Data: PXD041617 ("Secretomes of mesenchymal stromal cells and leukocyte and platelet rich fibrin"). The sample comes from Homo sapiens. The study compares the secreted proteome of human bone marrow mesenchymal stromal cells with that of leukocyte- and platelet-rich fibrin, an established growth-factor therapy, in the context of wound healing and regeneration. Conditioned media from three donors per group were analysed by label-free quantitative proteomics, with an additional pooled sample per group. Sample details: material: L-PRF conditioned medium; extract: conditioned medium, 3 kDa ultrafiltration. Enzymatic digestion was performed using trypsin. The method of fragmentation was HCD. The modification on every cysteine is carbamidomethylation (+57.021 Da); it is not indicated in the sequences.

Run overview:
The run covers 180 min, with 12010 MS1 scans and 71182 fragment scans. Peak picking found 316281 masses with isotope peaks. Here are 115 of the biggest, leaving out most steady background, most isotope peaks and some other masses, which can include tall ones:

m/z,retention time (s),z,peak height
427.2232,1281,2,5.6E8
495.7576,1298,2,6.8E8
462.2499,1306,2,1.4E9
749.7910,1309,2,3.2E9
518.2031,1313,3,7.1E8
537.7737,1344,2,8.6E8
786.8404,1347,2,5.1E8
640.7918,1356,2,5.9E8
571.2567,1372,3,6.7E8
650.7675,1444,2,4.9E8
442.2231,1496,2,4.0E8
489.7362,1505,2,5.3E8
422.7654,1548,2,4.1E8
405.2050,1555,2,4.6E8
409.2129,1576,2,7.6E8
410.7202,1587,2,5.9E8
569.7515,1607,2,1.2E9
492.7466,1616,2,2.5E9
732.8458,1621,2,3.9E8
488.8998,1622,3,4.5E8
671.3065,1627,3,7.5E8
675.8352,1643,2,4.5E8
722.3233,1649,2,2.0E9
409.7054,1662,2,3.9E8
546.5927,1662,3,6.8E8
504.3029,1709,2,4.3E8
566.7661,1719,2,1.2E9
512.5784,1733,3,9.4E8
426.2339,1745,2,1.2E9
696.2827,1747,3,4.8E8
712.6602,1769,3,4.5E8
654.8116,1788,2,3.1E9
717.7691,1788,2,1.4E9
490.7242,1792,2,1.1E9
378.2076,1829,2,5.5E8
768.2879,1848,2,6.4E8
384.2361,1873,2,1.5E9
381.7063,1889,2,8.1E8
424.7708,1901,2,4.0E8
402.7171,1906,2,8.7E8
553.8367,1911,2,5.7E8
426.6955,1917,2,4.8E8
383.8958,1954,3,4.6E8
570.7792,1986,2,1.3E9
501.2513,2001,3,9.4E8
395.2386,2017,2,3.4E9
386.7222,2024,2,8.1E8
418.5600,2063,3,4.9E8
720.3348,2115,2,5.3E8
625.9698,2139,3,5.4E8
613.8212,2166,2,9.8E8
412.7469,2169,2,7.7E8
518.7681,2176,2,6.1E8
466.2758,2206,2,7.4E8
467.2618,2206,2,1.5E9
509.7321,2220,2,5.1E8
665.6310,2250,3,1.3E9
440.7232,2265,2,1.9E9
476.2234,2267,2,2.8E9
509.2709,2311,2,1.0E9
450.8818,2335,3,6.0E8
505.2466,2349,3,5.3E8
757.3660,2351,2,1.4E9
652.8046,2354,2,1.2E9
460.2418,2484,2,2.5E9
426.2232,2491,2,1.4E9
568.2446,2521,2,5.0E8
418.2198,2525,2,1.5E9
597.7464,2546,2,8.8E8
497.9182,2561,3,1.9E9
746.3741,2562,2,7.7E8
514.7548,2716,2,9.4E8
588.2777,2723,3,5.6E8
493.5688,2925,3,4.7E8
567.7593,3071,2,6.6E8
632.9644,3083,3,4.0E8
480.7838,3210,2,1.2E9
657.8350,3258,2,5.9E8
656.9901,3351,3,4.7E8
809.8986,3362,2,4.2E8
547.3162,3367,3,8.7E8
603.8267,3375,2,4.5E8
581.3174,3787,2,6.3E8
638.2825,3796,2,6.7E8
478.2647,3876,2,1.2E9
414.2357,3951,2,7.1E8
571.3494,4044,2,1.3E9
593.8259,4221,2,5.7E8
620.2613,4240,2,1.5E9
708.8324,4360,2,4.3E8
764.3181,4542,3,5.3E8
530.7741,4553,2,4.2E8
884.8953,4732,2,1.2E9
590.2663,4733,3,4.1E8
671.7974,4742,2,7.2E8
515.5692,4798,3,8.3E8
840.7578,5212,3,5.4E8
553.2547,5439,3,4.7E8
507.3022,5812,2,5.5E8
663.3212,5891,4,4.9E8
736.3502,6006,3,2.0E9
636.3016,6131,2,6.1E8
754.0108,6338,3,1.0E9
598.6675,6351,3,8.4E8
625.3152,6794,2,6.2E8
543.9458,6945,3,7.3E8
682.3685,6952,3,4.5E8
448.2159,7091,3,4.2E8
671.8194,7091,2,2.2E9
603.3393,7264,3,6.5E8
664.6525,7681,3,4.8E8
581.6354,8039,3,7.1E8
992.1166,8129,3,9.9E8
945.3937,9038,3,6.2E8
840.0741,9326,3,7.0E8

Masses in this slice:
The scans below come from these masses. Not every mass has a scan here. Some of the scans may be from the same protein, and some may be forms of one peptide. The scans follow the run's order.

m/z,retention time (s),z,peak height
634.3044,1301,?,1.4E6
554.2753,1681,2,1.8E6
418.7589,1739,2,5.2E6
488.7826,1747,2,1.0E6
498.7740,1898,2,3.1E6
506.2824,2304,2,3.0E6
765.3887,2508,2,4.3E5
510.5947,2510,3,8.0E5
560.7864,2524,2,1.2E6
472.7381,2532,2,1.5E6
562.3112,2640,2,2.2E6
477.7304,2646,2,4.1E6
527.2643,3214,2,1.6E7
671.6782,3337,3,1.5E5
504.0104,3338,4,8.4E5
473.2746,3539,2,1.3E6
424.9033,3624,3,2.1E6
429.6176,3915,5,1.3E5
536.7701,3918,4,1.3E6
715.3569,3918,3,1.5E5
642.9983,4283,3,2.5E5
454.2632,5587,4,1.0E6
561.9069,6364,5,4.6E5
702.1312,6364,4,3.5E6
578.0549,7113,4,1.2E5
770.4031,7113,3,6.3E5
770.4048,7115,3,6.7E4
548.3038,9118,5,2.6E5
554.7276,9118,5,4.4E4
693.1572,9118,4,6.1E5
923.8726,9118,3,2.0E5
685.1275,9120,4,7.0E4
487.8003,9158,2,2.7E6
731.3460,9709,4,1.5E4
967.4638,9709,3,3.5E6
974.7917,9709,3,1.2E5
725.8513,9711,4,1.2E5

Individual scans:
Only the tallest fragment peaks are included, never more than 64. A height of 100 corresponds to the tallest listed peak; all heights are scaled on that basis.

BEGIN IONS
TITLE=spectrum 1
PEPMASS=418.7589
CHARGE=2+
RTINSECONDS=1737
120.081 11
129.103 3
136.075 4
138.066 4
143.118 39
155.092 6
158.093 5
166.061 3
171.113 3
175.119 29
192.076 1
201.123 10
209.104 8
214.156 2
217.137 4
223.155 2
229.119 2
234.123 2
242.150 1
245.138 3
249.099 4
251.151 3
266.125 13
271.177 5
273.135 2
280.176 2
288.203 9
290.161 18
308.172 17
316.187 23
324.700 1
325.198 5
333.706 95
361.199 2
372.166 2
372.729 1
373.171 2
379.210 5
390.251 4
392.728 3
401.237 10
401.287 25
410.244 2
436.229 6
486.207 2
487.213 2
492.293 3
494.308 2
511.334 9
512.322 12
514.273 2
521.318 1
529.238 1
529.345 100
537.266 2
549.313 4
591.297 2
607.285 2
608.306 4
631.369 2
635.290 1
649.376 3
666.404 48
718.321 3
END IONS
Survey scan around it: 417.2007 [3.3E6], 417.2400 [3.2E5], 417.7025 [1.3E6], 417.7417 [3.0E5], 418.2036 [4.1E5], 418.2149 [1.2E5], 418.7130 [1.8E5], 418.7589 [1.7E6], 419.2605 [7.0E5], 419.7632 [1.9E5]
Peptide call: GLHQLLR
Probability correct: 99%
Source protein: Complement C4-B (C4B, P0C0L5) (or a close relative)
Matched peaks: 143.118: a2 | 158.093: y1-NH3 | 171.113: b2 | 175.119: y1 | 214.156: int(QL-CO) | 223.155: int(LH-CO) | 242.150: int(QL) | 251.151: int(LH) | 266.125: int(HQ) | 271.177: y2-NH3 | 280.176: a3 | 288.203: y2 | 290.161: b3-H2O | 308.172: b3 | 333.706: y5++ | 379.210: int(LHQ) | 390.251: y6++ | 401.287: y3 | 410.244: p-NH3++ | 436.229: b4 | 492.293: int(LHQL) | 511.334: y4-H2O | 512.322: y4-NH3 | 521.318: a5 | 529.345: y4 | 549.313: b5 | 649.376: y5-NH3 | 666.404: y5

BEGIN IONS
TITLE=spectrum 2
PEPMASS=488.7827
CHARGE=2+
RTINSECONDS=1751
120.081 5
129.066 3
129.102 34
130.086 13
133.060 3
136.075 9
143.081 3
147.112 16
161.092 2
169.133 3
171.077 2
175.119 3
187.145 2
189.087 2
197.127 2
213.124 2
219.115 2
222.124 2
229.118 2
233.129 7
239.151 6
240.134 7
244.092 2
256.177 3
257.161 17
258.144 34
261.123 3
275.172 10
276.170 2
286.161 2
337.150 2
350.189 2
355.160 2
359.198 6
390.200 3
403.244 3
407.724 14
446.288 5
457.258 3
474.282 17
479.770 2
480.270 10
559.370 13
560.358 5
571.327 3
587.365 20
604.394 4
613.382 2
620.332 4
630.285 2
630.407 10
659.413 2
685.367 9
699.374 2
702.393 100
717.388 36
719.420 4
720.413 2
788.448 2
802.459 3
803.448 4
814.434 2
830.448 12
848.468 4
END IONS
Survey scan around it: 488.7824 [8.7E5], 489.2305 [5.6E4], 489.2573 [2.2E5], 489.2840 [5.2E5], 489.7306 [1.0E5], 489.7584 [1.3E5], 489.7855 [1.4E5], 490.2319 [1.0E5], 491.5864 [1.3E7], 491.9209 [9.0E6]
Peptide call: RVFALDQK
Probability correct: 99%
Source protein: Complement C4-B (C4B, P0C0L5) (or a close relative)
Matched peaks: 120.081: imm. F | 129.102: y1-H2O | 130.086: y1-NH3 | 147.112: y1 | 229.118: int(LD) | 239.151: b2-NH3 | 244.092: int(DQ) | 256.177: b2 | 257.161: y2-H2O | 258.144: y2-NH3 | 275.172: y2 | 390.200: y3 | 403.244: b3 | 446.288: a4 | 457.258: b4-NH3 | 474.282: b4 | 479.770: p-H2O++ | 480.270: p-NH3++ | 559.370: a5 | 587.365: b5 | 685.367: b6-NH3 | 702.393: b6 | 802.459: a7 | 830.448: b7

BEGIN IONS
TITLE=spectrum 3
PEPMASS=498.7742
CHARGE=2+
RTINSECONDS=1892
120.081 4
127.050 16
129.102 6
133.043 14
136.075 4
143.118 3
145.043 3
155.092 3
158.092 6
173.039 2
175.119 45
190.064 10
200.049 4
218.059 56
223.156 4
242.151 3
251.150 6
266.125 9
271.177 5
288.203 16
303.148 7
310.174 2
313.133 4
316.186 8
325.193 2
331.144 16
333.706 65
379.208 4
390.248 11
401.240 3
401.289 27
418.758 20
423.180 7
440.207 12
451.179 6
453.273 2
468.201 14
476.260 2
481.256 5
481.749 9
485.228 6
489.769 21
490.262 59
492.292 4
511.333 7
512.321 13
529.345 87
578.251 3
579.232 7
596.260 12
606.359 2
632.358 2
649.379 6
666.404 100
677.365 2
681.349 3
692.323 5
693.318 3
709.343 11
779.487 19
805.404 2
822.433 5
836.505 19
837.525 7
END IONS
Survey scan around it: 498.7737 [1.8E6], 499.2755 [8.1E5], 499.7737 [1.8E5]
Compared with scan 1, this peptide measures about 160.03 Da heavier. Shared peaks include that scan's y1, y2, y3, y4, y5, y5++ and y6++. Moved by the same mass: that scan's b2 to 331.144 (b3 here), b3 to 468.201 (b4 here), b4 to 596.260 (b5 here), b5 to 709.343 (b6 here).
Peptide call: CGLHQLLR
Probability correct: 99%
Source protein: Complement C4-B (C4B, P0C0L5) (or a close relative)
Matched peaks: 133.043: a1 | 158.092: y1-NH3 | 175.119: y1 | 190.064: a2 | 200.049: b2-H2O | 218.059: b2 | 223.156: int(LH-CO) | 242.151: int(QL) | 251.150: int(LH) | 266.125: int(HQ) | 271.177: y2-NH3 | 288.203: y2 | 303.148: a3 | 313.133: b3-H2O | 325.193: y5-NH3++ | 331.144: b3 | 333.706: y5++ | 379.208: int(LHQ) | 390.248: y6++ | 401.289: y3 | 418.758: y7++ | 440.207: a4 | 468.201: b4 | 489.769: p-H2O++ | 490.262: p-NH3++ | 492.292: int(LHQL) | 511.333: y4-H2O | 512.321: y4-NH3 | 529.345: y4 | 578.251: b5-H2O | 579.232: b5-NH3 | 596.260: b5 | 649.379: y5-NH3 | 666.404: y5 | 681.349: a6 | 692.323: b6-NH3 | 709.343: b6 | 779.487: y6 | 805.404: b7-NH3 | 822.433: b7 | 836.505: y7

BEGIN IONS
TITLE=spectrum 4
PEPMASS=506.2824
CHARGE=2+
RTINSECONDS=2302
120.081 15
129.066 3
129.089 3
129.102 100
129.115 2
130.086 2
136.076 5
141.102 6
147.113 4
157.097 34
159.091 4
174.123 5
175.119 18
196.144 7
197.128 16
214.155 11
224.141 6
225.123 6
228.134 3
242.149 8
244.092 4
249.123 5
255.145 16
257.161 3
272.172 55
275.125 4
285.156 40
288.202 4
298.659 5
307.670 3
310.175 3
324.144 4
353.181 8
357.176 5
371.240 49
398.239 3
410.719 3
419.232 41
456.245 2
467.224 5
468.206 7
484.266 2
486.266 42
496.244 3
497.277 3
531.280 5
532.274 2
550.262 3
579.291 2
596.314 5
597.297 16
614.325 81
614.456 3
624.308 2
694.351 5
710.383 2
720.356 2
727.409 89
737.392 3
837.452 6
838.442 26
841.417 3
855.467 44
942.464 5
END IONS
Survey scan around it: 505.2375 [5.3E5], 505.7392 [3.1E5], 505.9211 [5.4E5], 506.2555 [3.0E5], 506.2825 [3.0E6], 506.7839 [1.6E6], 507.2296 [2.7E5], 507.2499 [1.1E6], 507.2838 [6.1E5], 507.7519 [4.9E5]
Peptide call: GVQLQDVPR
Probability correct: 99%
Source protein: Complement C4-B (C4B, P0C0L5) (or a close relative)
Matched peaks: 129.102: a2 | 129.115: imm. R | 157.097: b2 | 175.119: y1 | 197.128: int(VP) | 214.155: int(QL-CO) | 228.134: int(VQ) | 242.149: int(QL) | 244.092: int(QD) | 255.145: y2-NH3 | 257.161: a3 | 272.172: y2 | 285.156: b3 | 298.659: y5-H2O++ | 307.670: y5++ | 357.176: int(LQD) | 371.240: y3 | 398.239: b4 | 419.232: y7-H2O++ | 456.245: int(LQDV) | 486.266: y4 | 497.277: p-H2O++ | 596.314: y5-H2O | 597.297: y5-NH3 | 614.325: y5 | 710.383: y6-NH3 | 727.409: y6 | 837.452: b8 | 838.442: y7-NH3 | 855.467: y7

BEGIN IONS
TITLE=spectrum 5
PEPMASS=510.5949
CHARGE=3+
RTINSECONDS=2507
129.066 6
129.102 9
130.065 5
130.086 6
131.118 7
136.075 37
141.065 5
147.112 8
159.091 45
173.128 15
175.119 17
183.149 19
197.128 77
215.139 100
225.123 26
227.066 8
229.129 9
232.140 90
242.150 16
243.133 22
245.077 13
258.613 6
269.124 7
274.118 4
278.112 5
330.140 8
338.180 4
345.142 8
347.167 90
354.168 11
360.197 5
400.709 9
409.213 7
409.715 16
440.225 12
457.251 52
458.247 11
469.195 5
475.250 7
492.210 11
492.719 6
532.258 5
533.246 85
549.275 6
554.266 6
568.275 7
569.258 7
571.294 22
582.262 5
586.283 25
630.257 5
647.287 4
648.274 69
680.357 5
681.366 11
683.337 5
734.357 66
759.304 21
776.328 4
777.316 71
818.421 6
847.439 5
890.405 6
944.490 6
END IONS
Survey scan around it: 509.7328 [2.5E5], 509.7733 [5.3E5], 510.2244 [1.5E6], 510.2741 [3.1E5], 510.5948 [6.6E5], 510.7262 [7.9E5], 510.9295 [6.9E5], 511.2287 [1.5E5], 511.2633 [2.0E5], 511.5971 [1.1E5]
Peptide call: LQTDQPIYNPGQR
Probability correct: 99%
Source protein: Complement C4-B (C4B, P0C0L5) (or a close relative)
Matched peaks: 136.075: imm. Y | 175.119: y1 | 225.123: b2-NH3 | 229.129: y4++ | 242.150: b2 | 269.124: int(NPG) | 345.142: int(QTD) | 360.197: y3 | 440.225: y4-NH3 | 457.251: y4 | 554.266: y5-NH3 | 568.275: b5-H2O | 569.258: b5-NH3 | 571.294: y5 | 586.283: b5 | 683.337: b6 | 734.357: y6 | 847.439: y7 | 944.490: y8

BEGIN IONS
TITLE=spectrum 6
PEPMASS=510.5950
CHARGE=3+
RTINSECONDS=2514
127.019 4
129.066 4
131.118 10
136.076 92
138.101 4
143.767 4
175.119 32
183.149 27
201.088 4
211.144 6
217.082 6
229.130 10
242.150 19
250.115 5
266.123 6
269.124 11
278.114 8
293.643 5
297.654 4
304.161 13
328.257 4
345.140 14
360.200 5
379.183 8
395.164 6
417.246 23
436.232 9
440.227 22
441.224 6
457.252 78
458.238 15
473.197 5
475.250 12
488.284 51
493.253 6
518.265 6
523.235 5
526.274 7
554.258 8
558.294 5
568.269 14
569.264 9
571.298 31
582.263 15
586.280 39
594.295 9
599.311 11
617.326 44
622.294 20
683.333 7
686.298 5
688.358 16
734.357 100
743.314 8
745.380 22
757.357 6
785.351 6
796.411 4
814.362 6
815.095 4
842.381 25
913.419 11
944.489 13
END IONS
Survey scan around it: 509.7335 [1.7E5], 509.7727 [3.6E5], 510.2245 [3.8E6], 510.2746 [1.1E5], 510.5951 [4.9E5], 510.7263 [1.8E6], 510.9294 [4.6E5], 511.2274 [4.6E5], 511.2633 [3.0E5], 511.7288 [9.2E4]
The same precursor as scan 5 and at about the same time. Recurring here: that scan's b6, y1, y3, y4, y4++, y5, y6 and y8.
Peptide call: LQTDQPIYNPGQR
Probability correct: 99%
Source protein: Complement C4-B (C4B, P0C0L5) (or a close relative)
Matched peaks: 136.076: imm. Y | 175.119: y1 | 183.149: int(PI-CO) | 211.144: int(PI) | 217.082: int(TD) | 229.130: y4++ | 242.150: b2 | 269.124: int(NPG) | 278.114: int(YN) | 345.140: int(QTD) | 360.200: y3 | 440.227: y4-NH3 | 457.252: y4 | 473.197: int(QTDQ) | 554.258: y5-NH3 | 568.269: b5-H2O | 569.264: b5-NH3 | 571.298: y5 | 586.280: b5 | 594.295: y10++ | 683.333: b6 | 734.357: y6 | 796.411: b7 | 944.489: y8

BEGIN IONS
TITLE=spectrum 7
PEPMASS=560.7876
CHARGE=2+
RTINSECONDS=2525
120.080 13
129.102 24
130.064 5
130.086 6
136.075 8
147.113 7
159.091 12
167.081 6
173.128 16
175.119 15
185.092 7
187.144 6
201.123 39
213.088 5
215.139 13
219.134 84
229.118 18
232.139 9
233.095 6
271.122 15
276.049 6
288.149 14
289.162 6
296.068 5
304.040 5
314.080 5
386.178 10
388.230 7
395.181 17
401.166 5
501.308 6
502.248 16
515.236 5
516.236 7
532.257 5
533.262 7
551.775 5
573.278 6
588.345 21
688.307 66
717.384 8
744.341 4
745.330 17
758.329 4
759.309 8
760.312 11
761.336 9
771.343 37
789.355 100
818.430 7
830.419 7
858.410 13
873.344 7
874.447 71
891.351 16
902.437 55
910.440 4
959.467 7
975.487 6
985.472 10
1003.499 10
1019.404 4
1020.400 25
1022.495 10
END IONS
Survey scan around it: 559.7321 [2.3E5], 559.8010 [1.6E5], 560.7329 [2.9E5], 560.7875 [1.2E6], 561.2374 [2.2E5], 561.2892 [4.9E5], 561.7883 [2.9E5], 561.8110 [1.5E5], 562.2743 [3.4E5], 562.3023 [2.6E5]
Peptide call: MRPSTDTITV
Probability correct: 99%
Source protein: Complement C4-B (C4B, P0C0L5) (or a close relative)
Matched peaks: 167.081: int(PS-H2O) | 185.092: int(PS) | 187.144: int(TI-CO) | 201.123: y2-H2O | 215.139: int(TI) | 219.134: y2 | 271.122: b2-NH3 | 288.149: b2 | 386.178: b7-H2O++ | 395.181: b7++ | 401.166: int(PSTD) | 502.248: b9++ | 573.278: b5 | 688.307: b6 | 771.343: b7-H2O | 789.355: b7 | 874.447: a8 | 902.437: b8 | 985.472: b9-H2O

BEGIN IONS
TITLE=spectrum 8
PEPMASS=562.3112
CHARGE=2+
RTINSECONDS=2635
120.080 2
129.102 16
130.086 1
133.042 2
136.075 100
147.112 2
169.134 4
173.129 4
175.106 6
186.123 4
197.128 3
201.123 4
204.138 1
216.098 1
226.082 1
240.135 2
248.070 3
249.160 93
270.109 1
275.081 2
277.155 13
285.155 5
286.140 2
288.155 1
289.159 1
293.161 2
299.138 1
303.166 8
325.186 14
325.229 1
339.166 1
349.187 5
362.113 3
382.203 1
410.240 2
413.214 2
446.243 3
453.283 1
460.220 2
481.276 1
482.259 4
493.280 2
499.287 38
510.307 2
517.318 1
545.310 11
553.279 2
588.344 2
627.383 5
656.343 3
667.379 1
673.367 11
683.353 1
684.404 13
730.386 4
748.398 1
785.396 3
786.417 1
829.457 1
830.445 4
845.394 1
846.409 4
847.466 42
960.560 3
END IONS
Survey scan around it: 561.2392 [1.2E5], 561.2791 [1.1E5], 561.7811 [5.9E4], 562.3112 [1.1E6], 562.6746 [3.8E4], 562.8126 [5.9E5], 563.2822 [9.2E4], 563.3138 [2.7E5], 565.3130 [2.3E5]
Peptide call: YIYGKPVQGV
Probability correct: 99%
Source protein: Complement C4-B (C4B, P0C0L5) (or a close relative)
Matched peaks: 136.075: imm. Y | 169.134: int(PV-CO) | 175.106: y2 | 186.123: int(GK) | 197.128: int(PV) | 249.160: a2 | 277.155: b2 | 285.155: y3-H2O | 286.140: y3-NH3 | 303.166: y3 | 325.186: int(PVQ) | 349.187: int(YGK) | 446.243: int(YGKP) | 453.283: int(KPVQ) | 482.259: y5-NH3 | 499.287: y5 | 627.383: y6 | 667.379: y7-NH3 | 684.404: y7 | 830.445: y8-NH3 | 847.466: y8 | 960.560: y9

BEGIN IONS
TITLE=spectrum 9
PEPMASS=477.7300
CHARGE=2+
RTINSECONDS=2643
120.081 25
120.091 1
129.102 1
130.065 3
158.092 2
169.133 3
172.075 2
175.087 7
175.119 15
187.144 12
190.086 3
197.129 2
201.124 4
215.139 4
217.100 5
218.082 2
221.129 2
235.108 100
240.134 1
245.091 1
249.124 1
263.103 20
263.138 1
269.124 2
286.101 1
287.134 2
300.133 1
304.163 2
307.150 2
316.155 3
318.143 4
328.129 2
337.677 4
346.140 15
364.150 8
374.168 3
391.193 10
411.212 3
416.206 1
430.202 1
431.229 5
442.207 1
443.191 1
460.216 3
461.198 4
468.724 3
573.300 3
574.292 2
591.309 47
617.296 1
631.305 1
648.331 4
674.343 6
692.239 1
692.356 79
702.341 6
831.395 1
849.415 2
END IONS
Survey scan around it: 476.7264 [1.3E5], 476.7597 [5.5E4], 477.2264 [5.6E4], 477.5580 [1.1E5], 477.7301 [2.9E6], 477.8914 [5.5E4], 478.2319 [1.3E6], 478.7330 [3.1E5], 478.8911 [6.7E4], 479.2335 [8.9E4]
Peptide call: DFTLSSER
Probability correct: 99%
Source protein: Complement C4-B (C4B, P0C0L5) (or a close relative)
Matched peaks: 120.081: imm. F | 158.092: y1-NH3 | 175.119: y1 | 187.144: int(TL-CO) | 197.129: int(TL-H2O) | 201.124: int(LS) | 215.139: int(TL) | 221.129: int(FT-CO) | 235.108: a2 | 245.091: b2-H2O | 249.124: int(FT) | 263.103: b2 | 287.134: y2-NH3 | 304.163: y2 | 337.677: y6-H2O++ | 346.140: b3-H2O | 364.150: b3 | 374.168: y3-NH3 | 391.193: y3 | 411.212: y7-H2O++ | 460.216: y4-H2O | 461.198: y4-NH3 | 468.724: p-H2O++ | 573.300: y5-H2O | 591.309: y5 | 674.343: y6-H2O | 692.356: y6

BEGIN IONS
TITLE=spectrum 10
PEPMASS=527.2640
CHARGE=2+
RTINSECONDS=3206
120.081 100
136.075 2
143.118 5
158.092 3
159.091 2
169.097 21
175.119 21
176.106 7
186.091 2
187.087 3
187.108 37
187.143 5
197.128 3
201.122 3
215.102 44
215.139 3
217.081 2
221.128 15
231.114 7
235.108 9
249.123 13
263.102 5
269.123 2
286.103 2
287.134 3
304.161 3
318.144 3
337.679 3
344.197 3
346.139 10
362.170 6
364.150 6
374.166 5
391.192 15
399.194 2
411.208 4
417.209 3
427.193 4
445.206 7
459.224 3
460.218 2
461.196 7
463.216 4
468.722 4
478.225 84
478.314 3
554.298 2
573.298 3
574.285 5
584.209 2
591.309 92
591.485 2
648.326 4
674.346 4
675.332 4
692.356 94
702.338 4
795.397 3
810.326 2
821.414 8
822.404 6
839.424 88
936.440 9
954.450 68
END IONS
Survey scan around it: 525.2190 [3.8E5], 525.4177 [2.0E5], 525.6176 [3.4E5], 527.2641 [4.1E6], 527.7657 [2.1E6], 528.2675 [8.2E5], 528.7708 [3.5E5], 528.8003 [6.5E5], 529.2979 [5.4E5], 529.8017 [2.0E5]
Compared with scan 9, the neutral mass is about 99.07 Da heavier. Recurring here: scan 9's y1, y2, y3, y5 and y6. Shifted by that mass: scan 9's b2 to 362.170 (b3 here), b3 to 463.216 (b4 here).
Peptide call: VDFTLSSER
Probability correct: 99%
Source protein: Complement C4-B (C4B, P0C0L5) (or a close relative)
Matched peaks: 120.081: imm. F | 158.092: y1-NH3 | 175.119: y1 | 187.108: a2 | 187.143: int(TL-CO) | 197.128: int(TL-H2O) | 201.122: int(LS) | 215.102: b2 | 215.139: int(TL) | 217.081: int(SE) | 221.128: int(FT-CO) | 231.114: int(FT-H2O) | 235.108: int(DF-CO) | 249.123: int(FT) | 263.102: int(DF) | 287.134: y2-NH3 | 304.161: y2 | 337.679: y6-H2O++ | 346.139: int(DFT-H2O) | 362.170: b3 | 364.150: int(DFT) | 374.166: y3-NH3 | 391.192: y3 | 411.208: y7-H2O++ | 445.206: b4-H2O | 460.218: y4-H2O | 461.196: y4-NH3 | 463.216: b4 | 468.722: y8-H2O++ | 478.225: y4 | 573.298: y5-H2O | 574.285: y5-NH3 | 591.309: y5 | 674.346: y6-H2O | 675.332: y6-NH3 | 692.356: y6 | 821.414: y7-H2O | 822.404: y7-NH3 | 839.424: y7 | 936.440: y8-H2O | 954.450: y8

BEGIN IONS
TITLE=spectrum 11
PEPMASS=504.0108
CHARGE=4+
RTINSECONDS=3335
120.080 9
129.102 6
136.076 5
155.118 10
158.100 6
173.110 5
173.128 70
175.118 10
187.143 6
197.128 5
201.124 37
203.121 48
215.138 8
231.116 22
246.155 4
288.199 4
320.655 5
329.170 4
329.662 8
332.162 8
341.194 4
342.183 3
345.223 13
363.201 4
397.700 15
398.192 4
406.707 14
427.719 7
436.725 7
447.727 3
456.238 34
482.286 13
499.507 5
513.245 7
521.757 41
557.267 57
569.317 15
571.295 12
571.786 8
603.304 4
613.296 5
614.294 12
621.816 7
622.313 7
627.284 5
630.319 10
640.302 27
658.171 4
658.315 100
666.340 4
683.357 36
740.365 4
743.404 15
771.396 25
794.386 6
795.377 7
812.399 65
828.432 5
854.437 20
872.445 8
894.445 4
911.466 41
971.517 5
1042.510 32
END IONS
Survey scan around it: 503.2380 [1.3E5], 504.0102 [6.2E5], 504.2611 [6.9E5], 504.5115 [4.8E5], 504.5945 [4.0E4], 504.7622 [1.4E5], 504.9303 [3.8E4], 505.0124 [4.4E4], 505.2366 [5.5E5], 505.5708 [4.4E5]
Peptide call: RPSTDTITVMVENSHGLR
Probability correct: 99%
Source protein: Complement C4-B (C4B, P0C0L5) (or a close relative)
Matched peaks: 173.128: int(TV-CO) | 175.118: y1 | 187.143: int(TI-CO) | 197.128: int(TI-H2O) | 201.124: int(TV) | 203.121: int(VM-CO) | 215.138: int(TI) | 231.116: int(VM) | 288.199: y2 | 320.655: b6-H2O++ | 329.662: b6++ | 332.162: int(TVM) | 341.194: b3 | 342.183: y6++ | 345.223: y3 | 397.700: y7-H2O++ | 398.192: y7-NH3++ | 406.707: y7++ | 427.719: b8-H2O++ | 436.725: b8++ | 447.727: y8-NH3++ | 456.238: y8++ | 482.286: y4 | 499.507: p-H2O++++ | 513.245: y9-NH3++ | 521.757: y9++ | 557.267: b5 | 569.317: y5 | 571.295: y10++ | 613.296: y11-NH3++ | 621.816: y11++ | 622.313: y11++ M+1 | 630.319: a6 | 640.302: b6-H2O | 658.315: b6 | 666.340: y6-NH3 | 683.357: y6 | 743.404: a7 | 771.396: b7 | 794.386: y7-H2O | 795.377: y7-NH3 | 812.399: y7 | 854.437: b8-H2O | 872.445: b8 | 894.445: y8-NH3 | 911.466: y8 | 971.517: b9 | 1042.510: y9

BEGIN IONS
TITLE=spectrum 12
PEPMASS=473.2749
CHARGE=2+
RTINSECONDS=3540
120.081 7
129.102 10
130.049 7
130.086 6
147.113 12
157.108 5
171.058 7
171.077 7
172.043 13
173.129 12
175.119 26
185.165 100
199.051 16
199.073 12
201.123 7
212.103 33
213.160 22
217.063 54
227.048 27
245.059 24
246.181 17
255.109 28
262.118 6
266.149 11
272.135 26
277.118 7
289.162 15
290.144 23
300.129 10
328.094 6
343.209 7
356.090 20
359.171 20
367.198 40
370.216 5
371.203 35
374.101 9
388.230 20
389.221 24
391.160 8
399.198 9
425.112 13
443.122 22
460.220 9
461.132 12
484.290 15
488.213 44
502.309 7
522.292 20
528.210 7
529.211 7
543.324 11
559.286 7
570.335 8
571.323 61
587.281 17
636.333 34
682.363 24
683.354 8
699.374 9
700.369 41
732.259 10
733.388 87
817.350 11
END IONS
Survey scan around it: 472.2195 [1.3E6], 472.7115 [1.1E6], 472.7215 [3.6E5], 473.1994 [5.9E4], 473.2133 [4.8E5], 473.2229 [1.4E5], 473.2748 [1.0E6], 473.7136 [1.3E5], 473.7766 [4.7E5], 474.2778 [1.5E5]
Peptide call: VLPNFEVK
Probability correct: 99%
Source protein: Complement C4-B (C4B, P0C0L5) (or a close relative)
Matched peaks: 120.081: imm. F | 129.102: y1-H2O | 130.086: y1-NH3 | 147.113: y1 | 185.165: a2 | 213.160: b2 | 246.181: y2 | 359.171: int(PNF) | 367.198: y6++ | 391.160: int(NFE) | 488.213: int(PNFE) | 522.292: y4 | 571.323: b5 | 587.281: int(PNFEV) | 636.333: y5 | 700.369: b6 | 733.388: y6

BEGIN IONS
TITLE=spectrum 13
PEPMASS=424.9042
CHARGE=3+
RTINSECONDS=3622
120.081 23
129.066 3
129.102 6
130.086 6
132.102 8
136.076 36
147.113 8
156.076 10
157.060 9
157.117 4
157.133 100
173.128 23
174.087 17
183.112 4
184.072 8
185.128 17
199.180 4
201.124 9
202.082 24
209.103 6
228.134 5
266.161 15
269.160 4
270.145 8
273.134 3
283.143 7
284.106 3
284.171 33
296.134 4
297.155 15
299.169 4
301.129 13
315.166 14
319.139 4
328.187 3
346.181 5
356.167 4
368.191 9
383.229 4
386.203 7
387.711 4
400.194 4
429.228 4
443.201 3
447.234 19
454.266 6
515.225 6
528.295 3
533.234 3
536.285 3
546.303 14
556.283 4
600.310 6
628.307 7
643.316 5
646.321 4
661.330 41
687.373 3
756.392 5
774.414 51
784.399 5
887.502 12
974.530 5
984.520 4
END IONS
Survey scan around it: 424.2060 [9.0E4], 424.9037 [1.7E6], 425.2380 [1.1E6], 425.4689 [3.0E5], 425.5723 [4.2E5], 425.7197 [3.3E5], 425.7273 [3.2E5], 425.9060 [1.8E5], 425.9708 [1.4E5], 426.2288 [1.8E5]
Peptide call: ALNSIIDVYHK
Probability correct: 99%
Source protein: Protein S100-A8 (S100A8, P05109)
Matched peaks: 129.102: y1-H2O | 130.086: y1-NH3 | 136.076: imm. Y | 147.113: y1 | 157.133: a2 | 173.128: int(SI-CO) | 174.087: int(NS-CO) | 183.112: int(SI-H2O) | 184.072: int(NS-H2O) | 185.128: b2 | 201.124: int(SI) | 202.082: int(NS) | 228.134: int(LN) | 266.161: y2-H2O | 273.134: int(YH-CO) | 284.171: y2 | 297.155: int(LNS-H2O) | 299.169: b3 | 301.129: int(YH) | 315.166: int(LNS) | 328.187: int(IDV) | 368.191: b4-H2O | 386.203: b4 | 387.711: y6++ | 447.234: y3 | 515.225: int(DVYH) | 528.295: y4-H2O | 546.303: y4 | 643.316: y5-H2O | 661.330: y5 | 774.414: y6 | 887.502: y7 | 974.530: y8

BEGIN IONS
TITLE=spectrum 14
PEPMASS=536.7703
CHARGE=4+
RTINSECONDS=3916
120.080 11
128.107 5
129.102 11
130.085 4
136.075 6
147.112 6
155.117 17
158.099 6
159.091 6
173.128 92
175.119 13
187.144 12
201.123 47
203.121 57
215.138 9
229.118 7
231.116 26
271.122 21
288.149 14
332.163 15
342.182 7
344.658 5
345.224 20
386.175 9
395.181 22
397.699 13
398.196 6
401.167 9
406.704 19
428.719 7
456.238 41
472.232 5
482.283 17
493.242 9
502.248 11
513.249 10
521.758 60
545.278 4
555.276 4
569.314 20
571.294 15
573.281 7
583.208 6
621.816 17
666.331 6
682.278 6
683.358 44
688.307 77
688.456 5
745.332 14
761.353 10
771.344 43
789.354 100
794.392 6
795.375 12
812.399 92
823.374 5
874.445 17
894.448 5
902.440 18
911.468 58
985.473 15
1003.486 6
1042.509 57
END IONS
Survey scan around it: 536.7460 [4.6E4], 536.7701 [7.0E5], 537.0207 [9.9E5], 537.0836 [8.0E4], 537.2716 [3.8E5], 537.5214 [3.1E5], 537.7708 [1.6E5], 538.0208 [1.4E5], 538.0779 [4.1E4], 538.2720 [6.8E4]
Against scan 11, the neutral mass is about 131.04 Da heavier. The peaks in common include that scan's y7, y7++, y8, y8++, y9, y9++, y10++ and y11++. Moved by the same mass, divided by the ion's charge: scan 11's b3 to 472.232 (b4 here), b5 to 688.307 (b6 here), b6 to 789.354 (b7 here), b6++ to 395.181 (b7++ here), b7 to 902.440 (b8 here).
Peptide call: MRPSTDTITVMVENSHGLR
Probability correct: 99%
Source protein: Complement C4-B (C4B, P0C0L5) (or a close relative)
Matched peaks: 173.128: int(TV-CO) | 175.119: y1 | 187.144: int(TI-CO) | 201.123: int(TV) | 203.121: int(VM-CO) | 215.138: int(TI) | 229.118: int(VE) | 231.116: int(VM) | 271.122: b2-NH3 | 288.149: b2 | 332.163: int(TVM) | 342.182: y6++ | 344.658: b6++ | 345.224: y3 | 386.175: b7-H2O++ | 395.181: b7++ | 397.699: y7-H2O++ | 401.167: int(PSTD) | 406.704: y7++ | 456.238: y8++ | 472.232: b4 | 482.283: y4 | 493.242: b9-H2O++ | 502.248: b9++ | 513.249: y9-NH3++ | 521.758: y9++ | 555.276: b5-H2O | 569.314: y5 | 571.294: y10++ | 573.281: b5 | 621.816: y11++ | 666.331: y6-NH3 | 683.358: y6 | 688.307: b6 | 771.344: b7-H2O | 789.354: b7 | 794.392: y7-H2O | 795.375: y7-NH3 | 812.399: y7 | 823.374: b15-NH3++ | 874.445: a8 | 894.448: y8-NH3 | 902.440: b8 | 911.468: y8 | 985.473: b18++ | 1003.486: b9 | 1042.509: y9

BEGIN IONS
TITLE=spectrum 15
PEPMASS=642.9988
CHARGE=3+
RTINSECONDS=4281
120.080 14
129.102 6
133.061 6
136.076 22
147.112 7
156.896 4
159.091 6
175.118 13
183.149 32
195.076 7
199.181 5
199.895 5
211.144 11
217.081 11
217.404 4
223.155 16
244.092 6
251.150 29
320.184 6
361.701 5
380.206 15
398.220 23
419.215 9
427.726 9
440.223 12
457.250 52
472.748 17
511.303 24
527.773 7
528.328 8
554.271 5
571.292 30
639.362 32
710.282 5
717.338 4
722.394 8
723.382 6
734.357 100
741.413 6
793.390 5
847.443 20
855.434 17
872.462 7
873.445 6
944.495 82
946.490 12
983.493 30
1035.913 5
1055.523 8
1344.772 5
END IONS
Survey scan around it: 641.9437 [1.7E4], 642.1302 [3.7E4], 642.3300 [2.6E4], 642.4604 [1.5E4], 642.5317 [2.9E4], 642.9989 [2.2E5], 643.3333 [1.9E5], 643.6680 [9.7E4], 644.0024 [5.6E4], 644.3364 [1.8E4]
Relative to scan 6, the neutral mass is about 397.21 Da heavier. The peaks in common include that scan's y1, y4, y5, y6 and y8. Shifted by that mass: scan 6's b2 to 639.362 (b5 here), b5 to 983.493 (b8 here).
Peptide call: HLFLQTDQPIYNPGQR
Probability correct: 99%
Source protein: Complement C4-B (C4B, P0C0L5) (or a close relative)
Matched peaks: 120.080: imm. F | 136.076: imm. Y | 175.118: y1 | 183.149: int(PI-CO) | 211.144: int(PI) | 217.081: int(TD) | 223.155: a2 | 244.092: int(DQ) | 251.150: b2 | 320.184: b5++ | 361.701: b6-H2O++ | 380.206: b3-H2O | 398.220: b3 | 419.215: b7-H2O++ | 440.223: y4-NH3 | 457.250: y4 | 472.748: y8++ | 511.303: b4 | 554.271: y5-NH3 | 571.292: y5 | 639.362: b5 | 717.338: y6-NH3 | 722.394: b6-H2O | 723.382: b6-NH3 | 734.357: y6 | 847.443: y7 | 855.434: b7 | 944.495: y8 | 983.493: b8 | 1055.523: y9-NH3

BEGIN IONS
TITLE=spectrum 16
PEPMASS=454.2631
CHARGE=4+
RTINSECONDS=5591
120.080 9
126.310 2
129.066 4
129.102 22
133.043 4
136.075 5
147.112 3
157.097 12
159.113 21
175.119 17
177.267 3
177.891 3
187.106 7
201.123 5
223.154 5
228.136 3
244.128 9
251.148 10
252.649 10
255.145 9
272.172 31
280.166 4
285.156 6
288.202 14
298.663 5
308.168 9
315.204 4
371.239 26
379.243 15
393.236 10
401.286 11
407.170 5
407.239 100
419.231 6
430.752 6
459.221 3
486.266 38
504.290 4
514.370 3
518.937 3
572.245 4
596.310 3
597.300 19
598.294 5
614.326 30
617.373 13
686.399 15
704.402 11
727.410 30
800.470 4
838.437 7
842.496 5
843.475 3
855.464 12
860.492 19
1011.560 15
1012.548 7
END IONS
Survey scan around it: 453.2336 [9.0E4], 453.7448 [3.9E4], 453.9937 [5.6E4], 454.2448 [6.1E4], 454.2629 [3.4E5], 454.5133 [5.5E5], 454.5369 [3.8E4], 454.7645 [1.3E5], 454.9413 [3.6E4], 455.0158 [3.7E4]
Compared with scan 4, the neutral mass is about 802.47 Da heavier. The peaks in common include scan 4's y1, y2, y3, y4, y5, y6 and y7.
Peptide call: HLGVPLSVGVQLQDVPR
Probability correct: 99%
Source protein: Complement C4-B (C4B, P0C0L5) (or a close relative)
Matched peaks: 129.102: int(GV-CO) | 157.097: int(GV) | 159.113: int(SV-CO) | 175.119: y1 | 187.106: int(SV) | 201.123: int(LS) | 223.154: a2 | 244.128: int(SVG) | 251.148: b2 | 252.649: b5++ | 255.145: y2-NH3 | 272.172: y2 | 285.156: int(GVQ) | 298.663: y5-H2O++ | 308.168: b3 | 371.239: y3 | 379.243: a4 | 393.236: b8-H2O++ | 407.239: b4 | 419.231: y7-H2O++ | 430.752: b9++ | 486.266: y4 | 504.290: b5 | 596.310: y5-H2O | 597.300: y5-NH3 | 614.326: y5 | 617.373: b6 | 686.399: b7-H2O | 704.402: b7 | 727.410: y6 | 838.437: y7-NH3 | 842.496: b9-H2O | 855.464: y7 | 860.492: b9 | 1011.560: y9

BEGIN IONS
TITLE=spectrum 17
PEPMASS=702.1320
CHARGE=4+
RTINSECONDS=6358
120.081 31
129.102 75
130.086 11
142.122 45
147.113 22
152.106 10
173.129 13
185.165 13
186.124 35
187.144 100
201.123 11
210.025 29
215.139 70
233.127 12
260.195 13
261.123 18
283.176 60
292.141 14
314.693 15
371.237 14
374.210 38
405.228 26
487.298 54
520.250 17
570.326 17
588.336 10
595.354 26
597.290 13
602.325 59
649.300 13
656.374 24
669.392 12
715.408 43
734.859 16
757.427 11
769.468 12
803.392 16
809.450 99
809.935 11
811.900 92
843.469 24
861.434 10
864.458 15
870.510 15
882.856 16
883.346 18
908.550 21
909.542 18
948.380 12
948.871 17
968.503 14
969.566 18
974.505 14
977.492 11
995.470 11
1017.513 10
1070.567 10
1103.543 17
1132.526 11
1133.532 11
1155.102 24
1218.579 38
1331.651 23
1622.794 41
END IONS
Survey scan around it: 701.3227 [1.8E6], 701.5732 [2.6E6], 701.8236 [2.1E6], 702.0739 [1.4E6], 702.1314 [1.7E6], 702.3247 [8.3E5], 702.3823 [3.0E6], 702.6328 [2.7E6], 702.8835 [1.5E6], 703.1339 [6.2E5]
Peptide call: ITPGKPYILTVPGHLDEMQLDIQAR
Probability correct: 99%
Source protein: Complement C4-B (C4B, P0C0L5) (or a close relative)
Matched peaks: 173.129: int(TV-CO) | 186.124: int(GK) | 187.144: a2 | 201.123: int(TV) | 215.139: b2 | 233.127: int(PY-CO) | 261.123: int(PY) | 283.176: int(PGK) | 292.141: int(PGH) | 374.210: y3 | 487.298: y4 | 520.250: int(PGHLD) | 588.336: int(PYILT) | 602.325: y5 | 656.374: int(PGKPYI) | 669.392: b13++ | 715.408: y6 | 734.859: y12++ | 757.427: b7 | 803.392: y14-NH3++ | 811.900: y14++ | 843.469: y7 | 861.434: y15++ | 864.458: y23+++ | 870.510: b8 | 968.503: y17++ | 974.505: y8 | 1103.543: y9 | 1155.102: y20++ | 1218.579: y10 | 1331.651: y11 | 1622.794: y14

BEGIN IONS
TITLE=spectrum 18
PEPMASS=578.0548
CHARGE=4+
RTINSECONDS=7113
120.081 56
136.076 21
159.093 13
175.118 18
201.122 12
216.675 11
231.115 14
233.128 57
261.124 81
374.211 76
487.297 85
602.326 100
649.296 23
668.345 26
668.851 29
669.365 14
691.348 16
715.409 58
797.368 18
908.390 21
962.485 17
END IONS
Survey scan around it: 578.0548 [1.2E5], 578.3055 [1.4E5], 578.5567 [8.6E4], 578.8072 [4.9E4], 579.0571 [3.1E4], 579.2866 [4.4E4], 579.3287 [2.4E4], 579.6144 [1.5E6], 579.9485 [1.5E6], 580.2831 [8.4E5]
Against scan 17, this peptide measures about 496.31 Da lighter. Recurring here: that scan's y5 and y6. Moved by the same mass: scan 17's b7 to 261.124 (b2 here), b8 to 374.211 (b3 here).
Peptide call: PYILTVPGHLDEMQLDIQAR
Probability correct: 90%
Source protein: Complement C4-B (C4B, P0C0L5) (or a close relative)
Matched peaks: 136.076: imm. Y | 175.118: y1 | 201.122: int(TV) | 233.128: a2 | 261.124: b2 | 374.211: b3 | 487.297: b4 | 602.326: y5 | 649.296: int(PGHLDE) | 668.345: b12++ | 668.851: b12++ M+1 | 715.409: y6

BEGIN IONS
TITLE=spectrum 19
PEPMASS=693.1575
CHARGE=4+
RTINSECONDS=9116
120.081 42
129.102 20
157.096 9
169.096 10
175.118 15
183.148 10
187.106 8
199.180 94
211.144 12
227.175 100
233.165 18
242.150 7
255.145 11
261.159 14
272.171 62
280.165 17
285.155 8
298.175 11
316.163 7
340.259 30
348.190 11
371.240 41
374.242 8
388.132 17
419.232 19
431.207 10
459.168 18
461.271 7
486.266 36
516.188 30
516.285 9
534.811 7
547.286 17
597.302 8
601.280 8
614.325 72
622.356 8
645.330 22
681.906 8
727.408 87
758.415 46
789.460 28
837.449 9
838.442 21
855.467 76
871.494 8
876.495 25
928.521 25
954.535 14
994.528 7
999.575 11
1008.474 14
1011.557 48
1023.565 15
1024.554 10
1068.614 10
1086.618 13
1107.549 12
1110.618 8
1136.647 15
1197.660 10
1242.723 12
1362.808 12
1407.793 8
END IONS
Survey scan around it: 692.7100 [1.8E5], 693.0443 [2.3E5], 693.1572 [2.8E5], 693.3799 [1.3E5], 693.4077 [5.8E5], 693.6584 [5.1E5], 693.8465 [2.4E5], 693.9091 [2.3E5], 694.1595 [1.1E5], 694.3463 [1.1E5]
Relative to scan 16, the neutral mass is about 955.58 Da heavier. Shared peaks include scan 16's y1, y2, y3, y4, y5, y6, y7 and y9. Shifted by that mass: scan 16's b4 to 1362.808 (b13 here).
Peptide call: LLLFSPSVVHLGVPLSVGVQLQDVPR
Probability correct: 99%
Source protein: Complement C4-B (C4B, P0C0L5) (or a close relative)
Matched peaks: 120.081: imm. F | 129.102: int(GV-CO) | 157.096: int(GV) | 169.096: int(SV-H2O) | 175.118: y1 | 183.148: int(PL-CO) | 187.106: int(SV) | 199.180: a2 | 211.144: int(PL) | 227.175: b2 | 233.165: int(LF-CO) | 242.150: int(QL) | 255.145: y2-NH3 | 261.159: int(LF) | 272.171: y2 | 280.165: int(PLS-H2O) | 285.155: int(GVQ) | 298.175: int(PLS) | 340.259: b3 | 348.190: int(LFS) | 371.240: y3 | 374.242: int(LLF) | 419.232: y7-H2O++ | 486.266: y4 | 597.302: y5-NH3 | 614.325: y5 | 681.906: b13++ | 727.408: y6 | 837.449: y7-H2O | 838.442: y7-NH3 | 855.467: y7 | 954.535: y8 | 994.528: y9-NH3 | 1011.557: y9 | 1110.618: y10 | 1197.660: y11 | 1362.808: b13 | 1407.793: y13

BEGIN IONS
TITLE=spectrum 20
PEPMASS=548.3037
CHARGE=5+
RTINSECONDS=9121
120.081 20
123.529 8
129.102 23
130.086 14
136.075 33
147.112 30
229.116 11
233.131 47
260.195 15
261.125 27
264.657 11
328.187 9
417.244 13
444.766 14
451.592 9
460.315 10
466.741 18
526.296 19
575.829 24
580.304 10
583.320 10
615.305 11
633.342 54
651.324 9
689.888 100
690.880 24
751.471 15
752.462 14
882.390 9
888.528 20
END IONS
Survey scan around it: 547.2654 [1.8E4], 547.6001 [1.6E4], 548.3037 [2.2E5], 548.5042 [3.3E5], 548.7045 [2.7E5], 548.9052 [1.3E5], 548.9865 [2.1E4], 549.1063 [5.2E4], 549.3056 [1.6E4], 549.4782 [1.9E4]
Peptide call: M[Oxidation]LTELEKALNSIIDVYHKYSLIK
Probability correct: 99%
Source protein: Protein S100-A8 (S100A8, P05109)
Matched peaks: 129.102: y1-H2O | 130.086: y1-NH3 | 136.075: imm. Y | 147.112: y1 | 229.116: int(ID) | 233.131: a2 | 260.195: y2 | 261.125: b2 | 328.187: int(IDV) | 444.766: y7++ | 460.315: y4 | 466.741: b8++ | 526.296: y8++ | 575.829: y9++ | 580.304: b10++ | 615.305: b11-NH3++ | 633.342: y10++ | 689.888: y11++ | 751.471: y6 | 888.528: y7

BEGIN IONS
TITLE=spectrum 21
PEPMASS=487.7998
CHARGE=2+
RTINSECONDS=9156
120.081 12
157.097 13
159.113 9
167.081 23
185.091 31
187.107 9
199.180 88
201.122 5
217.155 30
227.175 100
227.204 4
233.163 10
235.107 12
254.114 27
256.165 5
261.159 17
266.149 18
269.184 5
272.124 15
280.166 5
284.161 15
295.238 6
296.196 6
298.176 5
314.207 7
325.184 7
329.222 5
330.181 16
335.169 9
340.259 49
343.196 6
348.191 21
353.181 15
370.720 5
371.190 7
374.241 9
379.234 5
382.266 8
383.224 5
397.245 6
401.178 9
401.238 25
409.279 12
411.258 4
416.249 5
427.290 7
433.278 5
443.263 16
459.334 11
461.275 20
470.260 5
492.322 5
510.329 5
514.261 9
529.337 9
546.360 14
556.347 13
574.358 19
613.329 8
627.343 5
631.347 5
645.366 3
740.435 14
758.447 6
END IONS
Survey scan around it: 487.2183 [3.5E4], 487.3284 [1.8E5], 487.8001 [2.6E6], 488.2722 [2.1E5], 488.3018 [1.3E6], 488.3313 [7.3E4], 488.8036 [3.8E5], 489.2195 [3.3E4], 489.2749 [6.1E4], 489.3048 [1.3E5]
Peptide call: LLLFSPSVV
Probability correct: 90%
Source protein: Complement C4-B (C4B, P0C0L5) (or a close relative)
Matched peaks: 120.081: imm. F | 157.097: int(SP-CO) | 159.113: int(SV-CO) | 167.081: int(SP-H2O) | 185.091: int(SP) | 187.107: int(SV) | 199.180: a2 | 217.155: y2 | 227.175: b2 | 233.163: int(LF-CO) | 235.107: int(FS) | 254.114: int(SPS-H2O) | 261.159: int(LF) | 266.149: int(PSV-H2O) | 272.124: int(SPS) | 284.161: int(PSV) | 330.181: int(LFS-H2O) | 340.259: b3 | 348.191: int(LFS) | 371.190: int(SPSV) | 374.241: int(LLF) | 383.224: y4-H2O | 401.238: y4 | 461.275: int(LLFS) | 470.260: y5-H2O | 546.360: a5 | 556.347: b5-H2O | 574.358: b5 | 740.435: b7-H2O | 758.447: b7

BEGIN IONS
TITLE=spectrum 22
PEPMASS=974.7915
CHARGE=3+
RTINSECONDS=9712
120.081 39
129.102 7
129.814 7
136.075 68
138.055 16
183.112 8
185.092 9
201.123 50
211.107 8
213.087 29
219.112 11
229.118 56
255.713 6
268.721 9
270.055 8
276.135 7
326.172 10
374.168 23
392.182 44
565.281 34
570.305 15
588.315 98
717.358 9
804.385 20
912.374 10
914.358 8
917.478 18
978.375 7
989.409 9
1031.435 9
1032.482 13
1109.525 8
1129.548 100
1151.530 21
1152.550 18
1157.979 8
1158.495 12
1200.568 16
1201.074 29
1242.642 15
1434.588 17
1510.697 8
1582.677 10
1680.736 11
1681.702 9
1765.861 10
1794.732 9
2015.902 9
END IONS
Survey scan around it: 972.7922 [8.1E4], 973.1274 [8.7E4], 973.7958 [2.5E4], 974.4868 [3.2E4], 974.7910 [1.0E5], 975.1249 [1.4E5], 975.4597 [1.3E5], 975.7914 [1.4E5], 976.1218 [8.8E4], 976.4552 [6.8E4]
Peptide call: EVYMPSSIFQDDFVIPDISEPGTWK with a sodium ion in place of a proton (+21.982 Da); the site is not settled
Probability correct: 90%
Source protein: Complement C4-B (C4B, P0C0L5) (or a close relative)
Matched peaks: 120.081: imm. F | 129.102: y1-H2O | 136.075: imm. Y | 185.092: int(PS) | 201.123: a2 | 211.107: b2-H2O | 213.087: int(PD) | 229.118: b2 | 276.135: int(FQ) | 326.172: int(IPD) | 374.168: b3-H2O | 392.182: b3 | 565.281: y10++ | 570.305: y5-H2O | 588.315: y5 | 717.358: y6 | 804.385: y7 | 917.478: y8 | 1032.482: y9 | 1129.548: y10 | 1200.568: y21++ | 1201.074: y21++ M+1 | 1242.642: y11 | 1434.588: b12 | 1680.736: b14 | 2015.902: y17

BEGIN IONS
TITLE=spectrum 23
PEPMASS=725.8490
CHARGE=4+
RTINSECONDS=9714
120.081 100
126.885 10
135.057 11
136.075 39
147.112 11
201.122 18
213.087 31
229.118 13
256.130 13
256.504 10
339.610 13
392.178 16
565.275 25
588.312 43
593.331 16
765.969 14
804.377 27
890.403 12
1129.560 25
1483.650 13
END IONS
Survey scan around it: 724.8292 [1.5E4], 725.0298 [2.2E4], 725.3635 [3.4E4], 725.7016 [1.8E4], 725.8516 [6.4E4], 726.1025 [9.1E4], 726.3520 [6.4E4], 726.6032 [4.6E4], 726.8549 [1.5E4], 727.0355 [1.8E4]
Relative to scan 22, the neutral mass is about 21.99 Da lighter. Shared peaks include that scan's b2, b3, y5, y7, y10 and y10++.
Peptide call: EVYMPSSIFQDDFVIPDISEPGTWK
Probability correct: 90%
Source protein: Complement C4-B (C4B, P0C0L5) (or a close relative)
Matched peaks: 120.081: imm. F | 136.075: imm. Y | 147.112: y1 | 201.122: a2 | 213.087: int(PD) | 229.118: b2 | 256.130: int(PGT) | 392.178: b3 | 565.275: y10++ | 588.312: y5 | 804.377: y7 | 1129.560: y10

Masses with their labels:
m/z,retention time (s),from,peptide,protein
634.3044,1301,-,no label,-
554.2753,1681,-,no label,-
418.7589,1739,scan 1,GLHQLLR,C4B (or a close relative)
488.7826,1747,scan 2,RVFALDQK,C4B (or a close relative)
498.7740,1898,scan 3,CGLHQLLR,C4B (or a close relative)
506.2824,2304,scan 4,GVQLQDVPR,C4B (or a close relative)
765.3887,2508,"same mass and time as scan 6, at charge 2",LQTDQPIYNPGQR,C4B (or a close relative)
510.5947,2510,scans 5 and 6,LQTDQPIYNPGQR,C4B (or a close relative)
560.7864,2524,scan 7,MRPSTDTITV,C4B (or a close relative)
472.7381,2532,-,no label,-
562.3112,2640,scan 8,YIYGKPVQGV,C4B (or a close relative)
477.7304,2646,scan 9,DFTLSSER,C4B (or a close relative)
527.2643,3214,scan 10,VDFTLSSER,C4B (or a close relative)
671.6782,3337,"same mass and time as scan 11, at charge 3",RPSTDTITVMVENSHGLR,C4B (or a close relative)
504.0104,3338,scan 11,RPSTDTITVMVENSHGLR,C4B (or a close relative)
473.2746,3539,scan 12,VLPNFEVK,C4B (or a close relative)
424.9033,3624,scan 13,ALNSIIDVYHK,S100A8
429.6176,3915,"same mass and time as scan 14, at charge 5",MRPSTDTITVMVENSHGLR,C4B (or a close relative)
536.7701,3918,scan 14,MRPSTDTITVMVENSHGLR,C4B (or a close relative)
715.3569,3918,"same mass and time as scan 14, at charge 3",MRPSTDTITVMVENSHGLR,C4B (or a close relative)
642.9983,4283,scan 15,HLFLQTDQPIYNPGQR,C4B (or a close relative)
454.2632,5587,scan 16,HLGVPLSVGVQLQDVPR,C4B (or a close relative)
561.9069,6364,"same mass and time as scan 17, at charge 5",ITPGKPYILTVPGHLDEMQLDIQAR,C4B (or a close relative)
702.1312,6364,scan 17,ITPGKPYILTVPGHLDEMQLDIQAR,C4B (or a close relative)
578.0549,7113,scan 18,PYILTVPGHLDEMQLDIQAR,C4B (or a close relative)
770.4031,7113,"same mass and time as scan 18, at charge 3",PYILTVPGHLDEMQLDIQAR,C4B (or a close relative)
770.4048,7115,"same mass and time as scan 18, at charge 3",PYILTVPGHLDEMQLDIQAR,C4B (or a close relative)
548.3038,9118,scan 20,M[Oxidation]LTELEKALNSIIDVYHKYSLIK,S100A8
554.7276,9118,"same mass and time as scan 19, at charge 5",LLLFSPSVVHLGVPLSVGVQLQDVPR,C4B (or a close relative)
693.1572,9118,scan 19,LLLFSPSVVHLGVPLSVGVQLQDVPR,C4B (or a close relative)
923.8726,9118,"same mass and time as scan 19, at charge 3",LLLFSPSVVHLGVPLSVGVQLQDVPR,C4B (or a close relative)
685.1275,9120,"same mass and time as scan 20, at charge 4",M[Oxidation]LTELEKALNSIIDVYHKYSLIK,S100A8
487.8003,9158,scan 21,LLLFSPSVV,C4B (or a close relative)
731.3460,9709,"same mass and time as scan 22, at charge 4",EVYMPSSIFQDDFVIPDISEPGTWK with a sodium ion in place of a proton (+21.982 Da); the site is not settled,C4B (or a close relative)
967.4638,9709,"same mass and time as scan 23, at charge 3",EVYMPSSIFQDDFVIPDISEPGTWK,C4B (or a close relative)
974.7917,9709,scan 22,"EVYMPSSIFQDDFVIPDISEPGTWK plus a sodium ion in place of a proton (+21.982 Da), site not determined",C4B (or a close relative)
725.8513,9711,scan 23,EVYMPSSIFQDDFVIPDISEPGTWK,C4B (or a close relative)

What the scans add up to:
- Scans 1, 2, 3, 4, 5, 6, 7, 8, 9, 10, 11, 12, 14, 15, 16, 17, 18, 19, 21, 22 and 23: 19 peptides of Complement C4-B (C4B, P0C0L5). These scans cover residues 23-48, 72-80, 97-104, 140-155, 159-185, 190-214 and 237-279 of its 1744 residues. Each could also come from a close relative.
- Scans 13 and 20: 2 peptides of Protein S100-A8 (S100A8, P05109). These scans cover residues 1-23 of its 93 residues.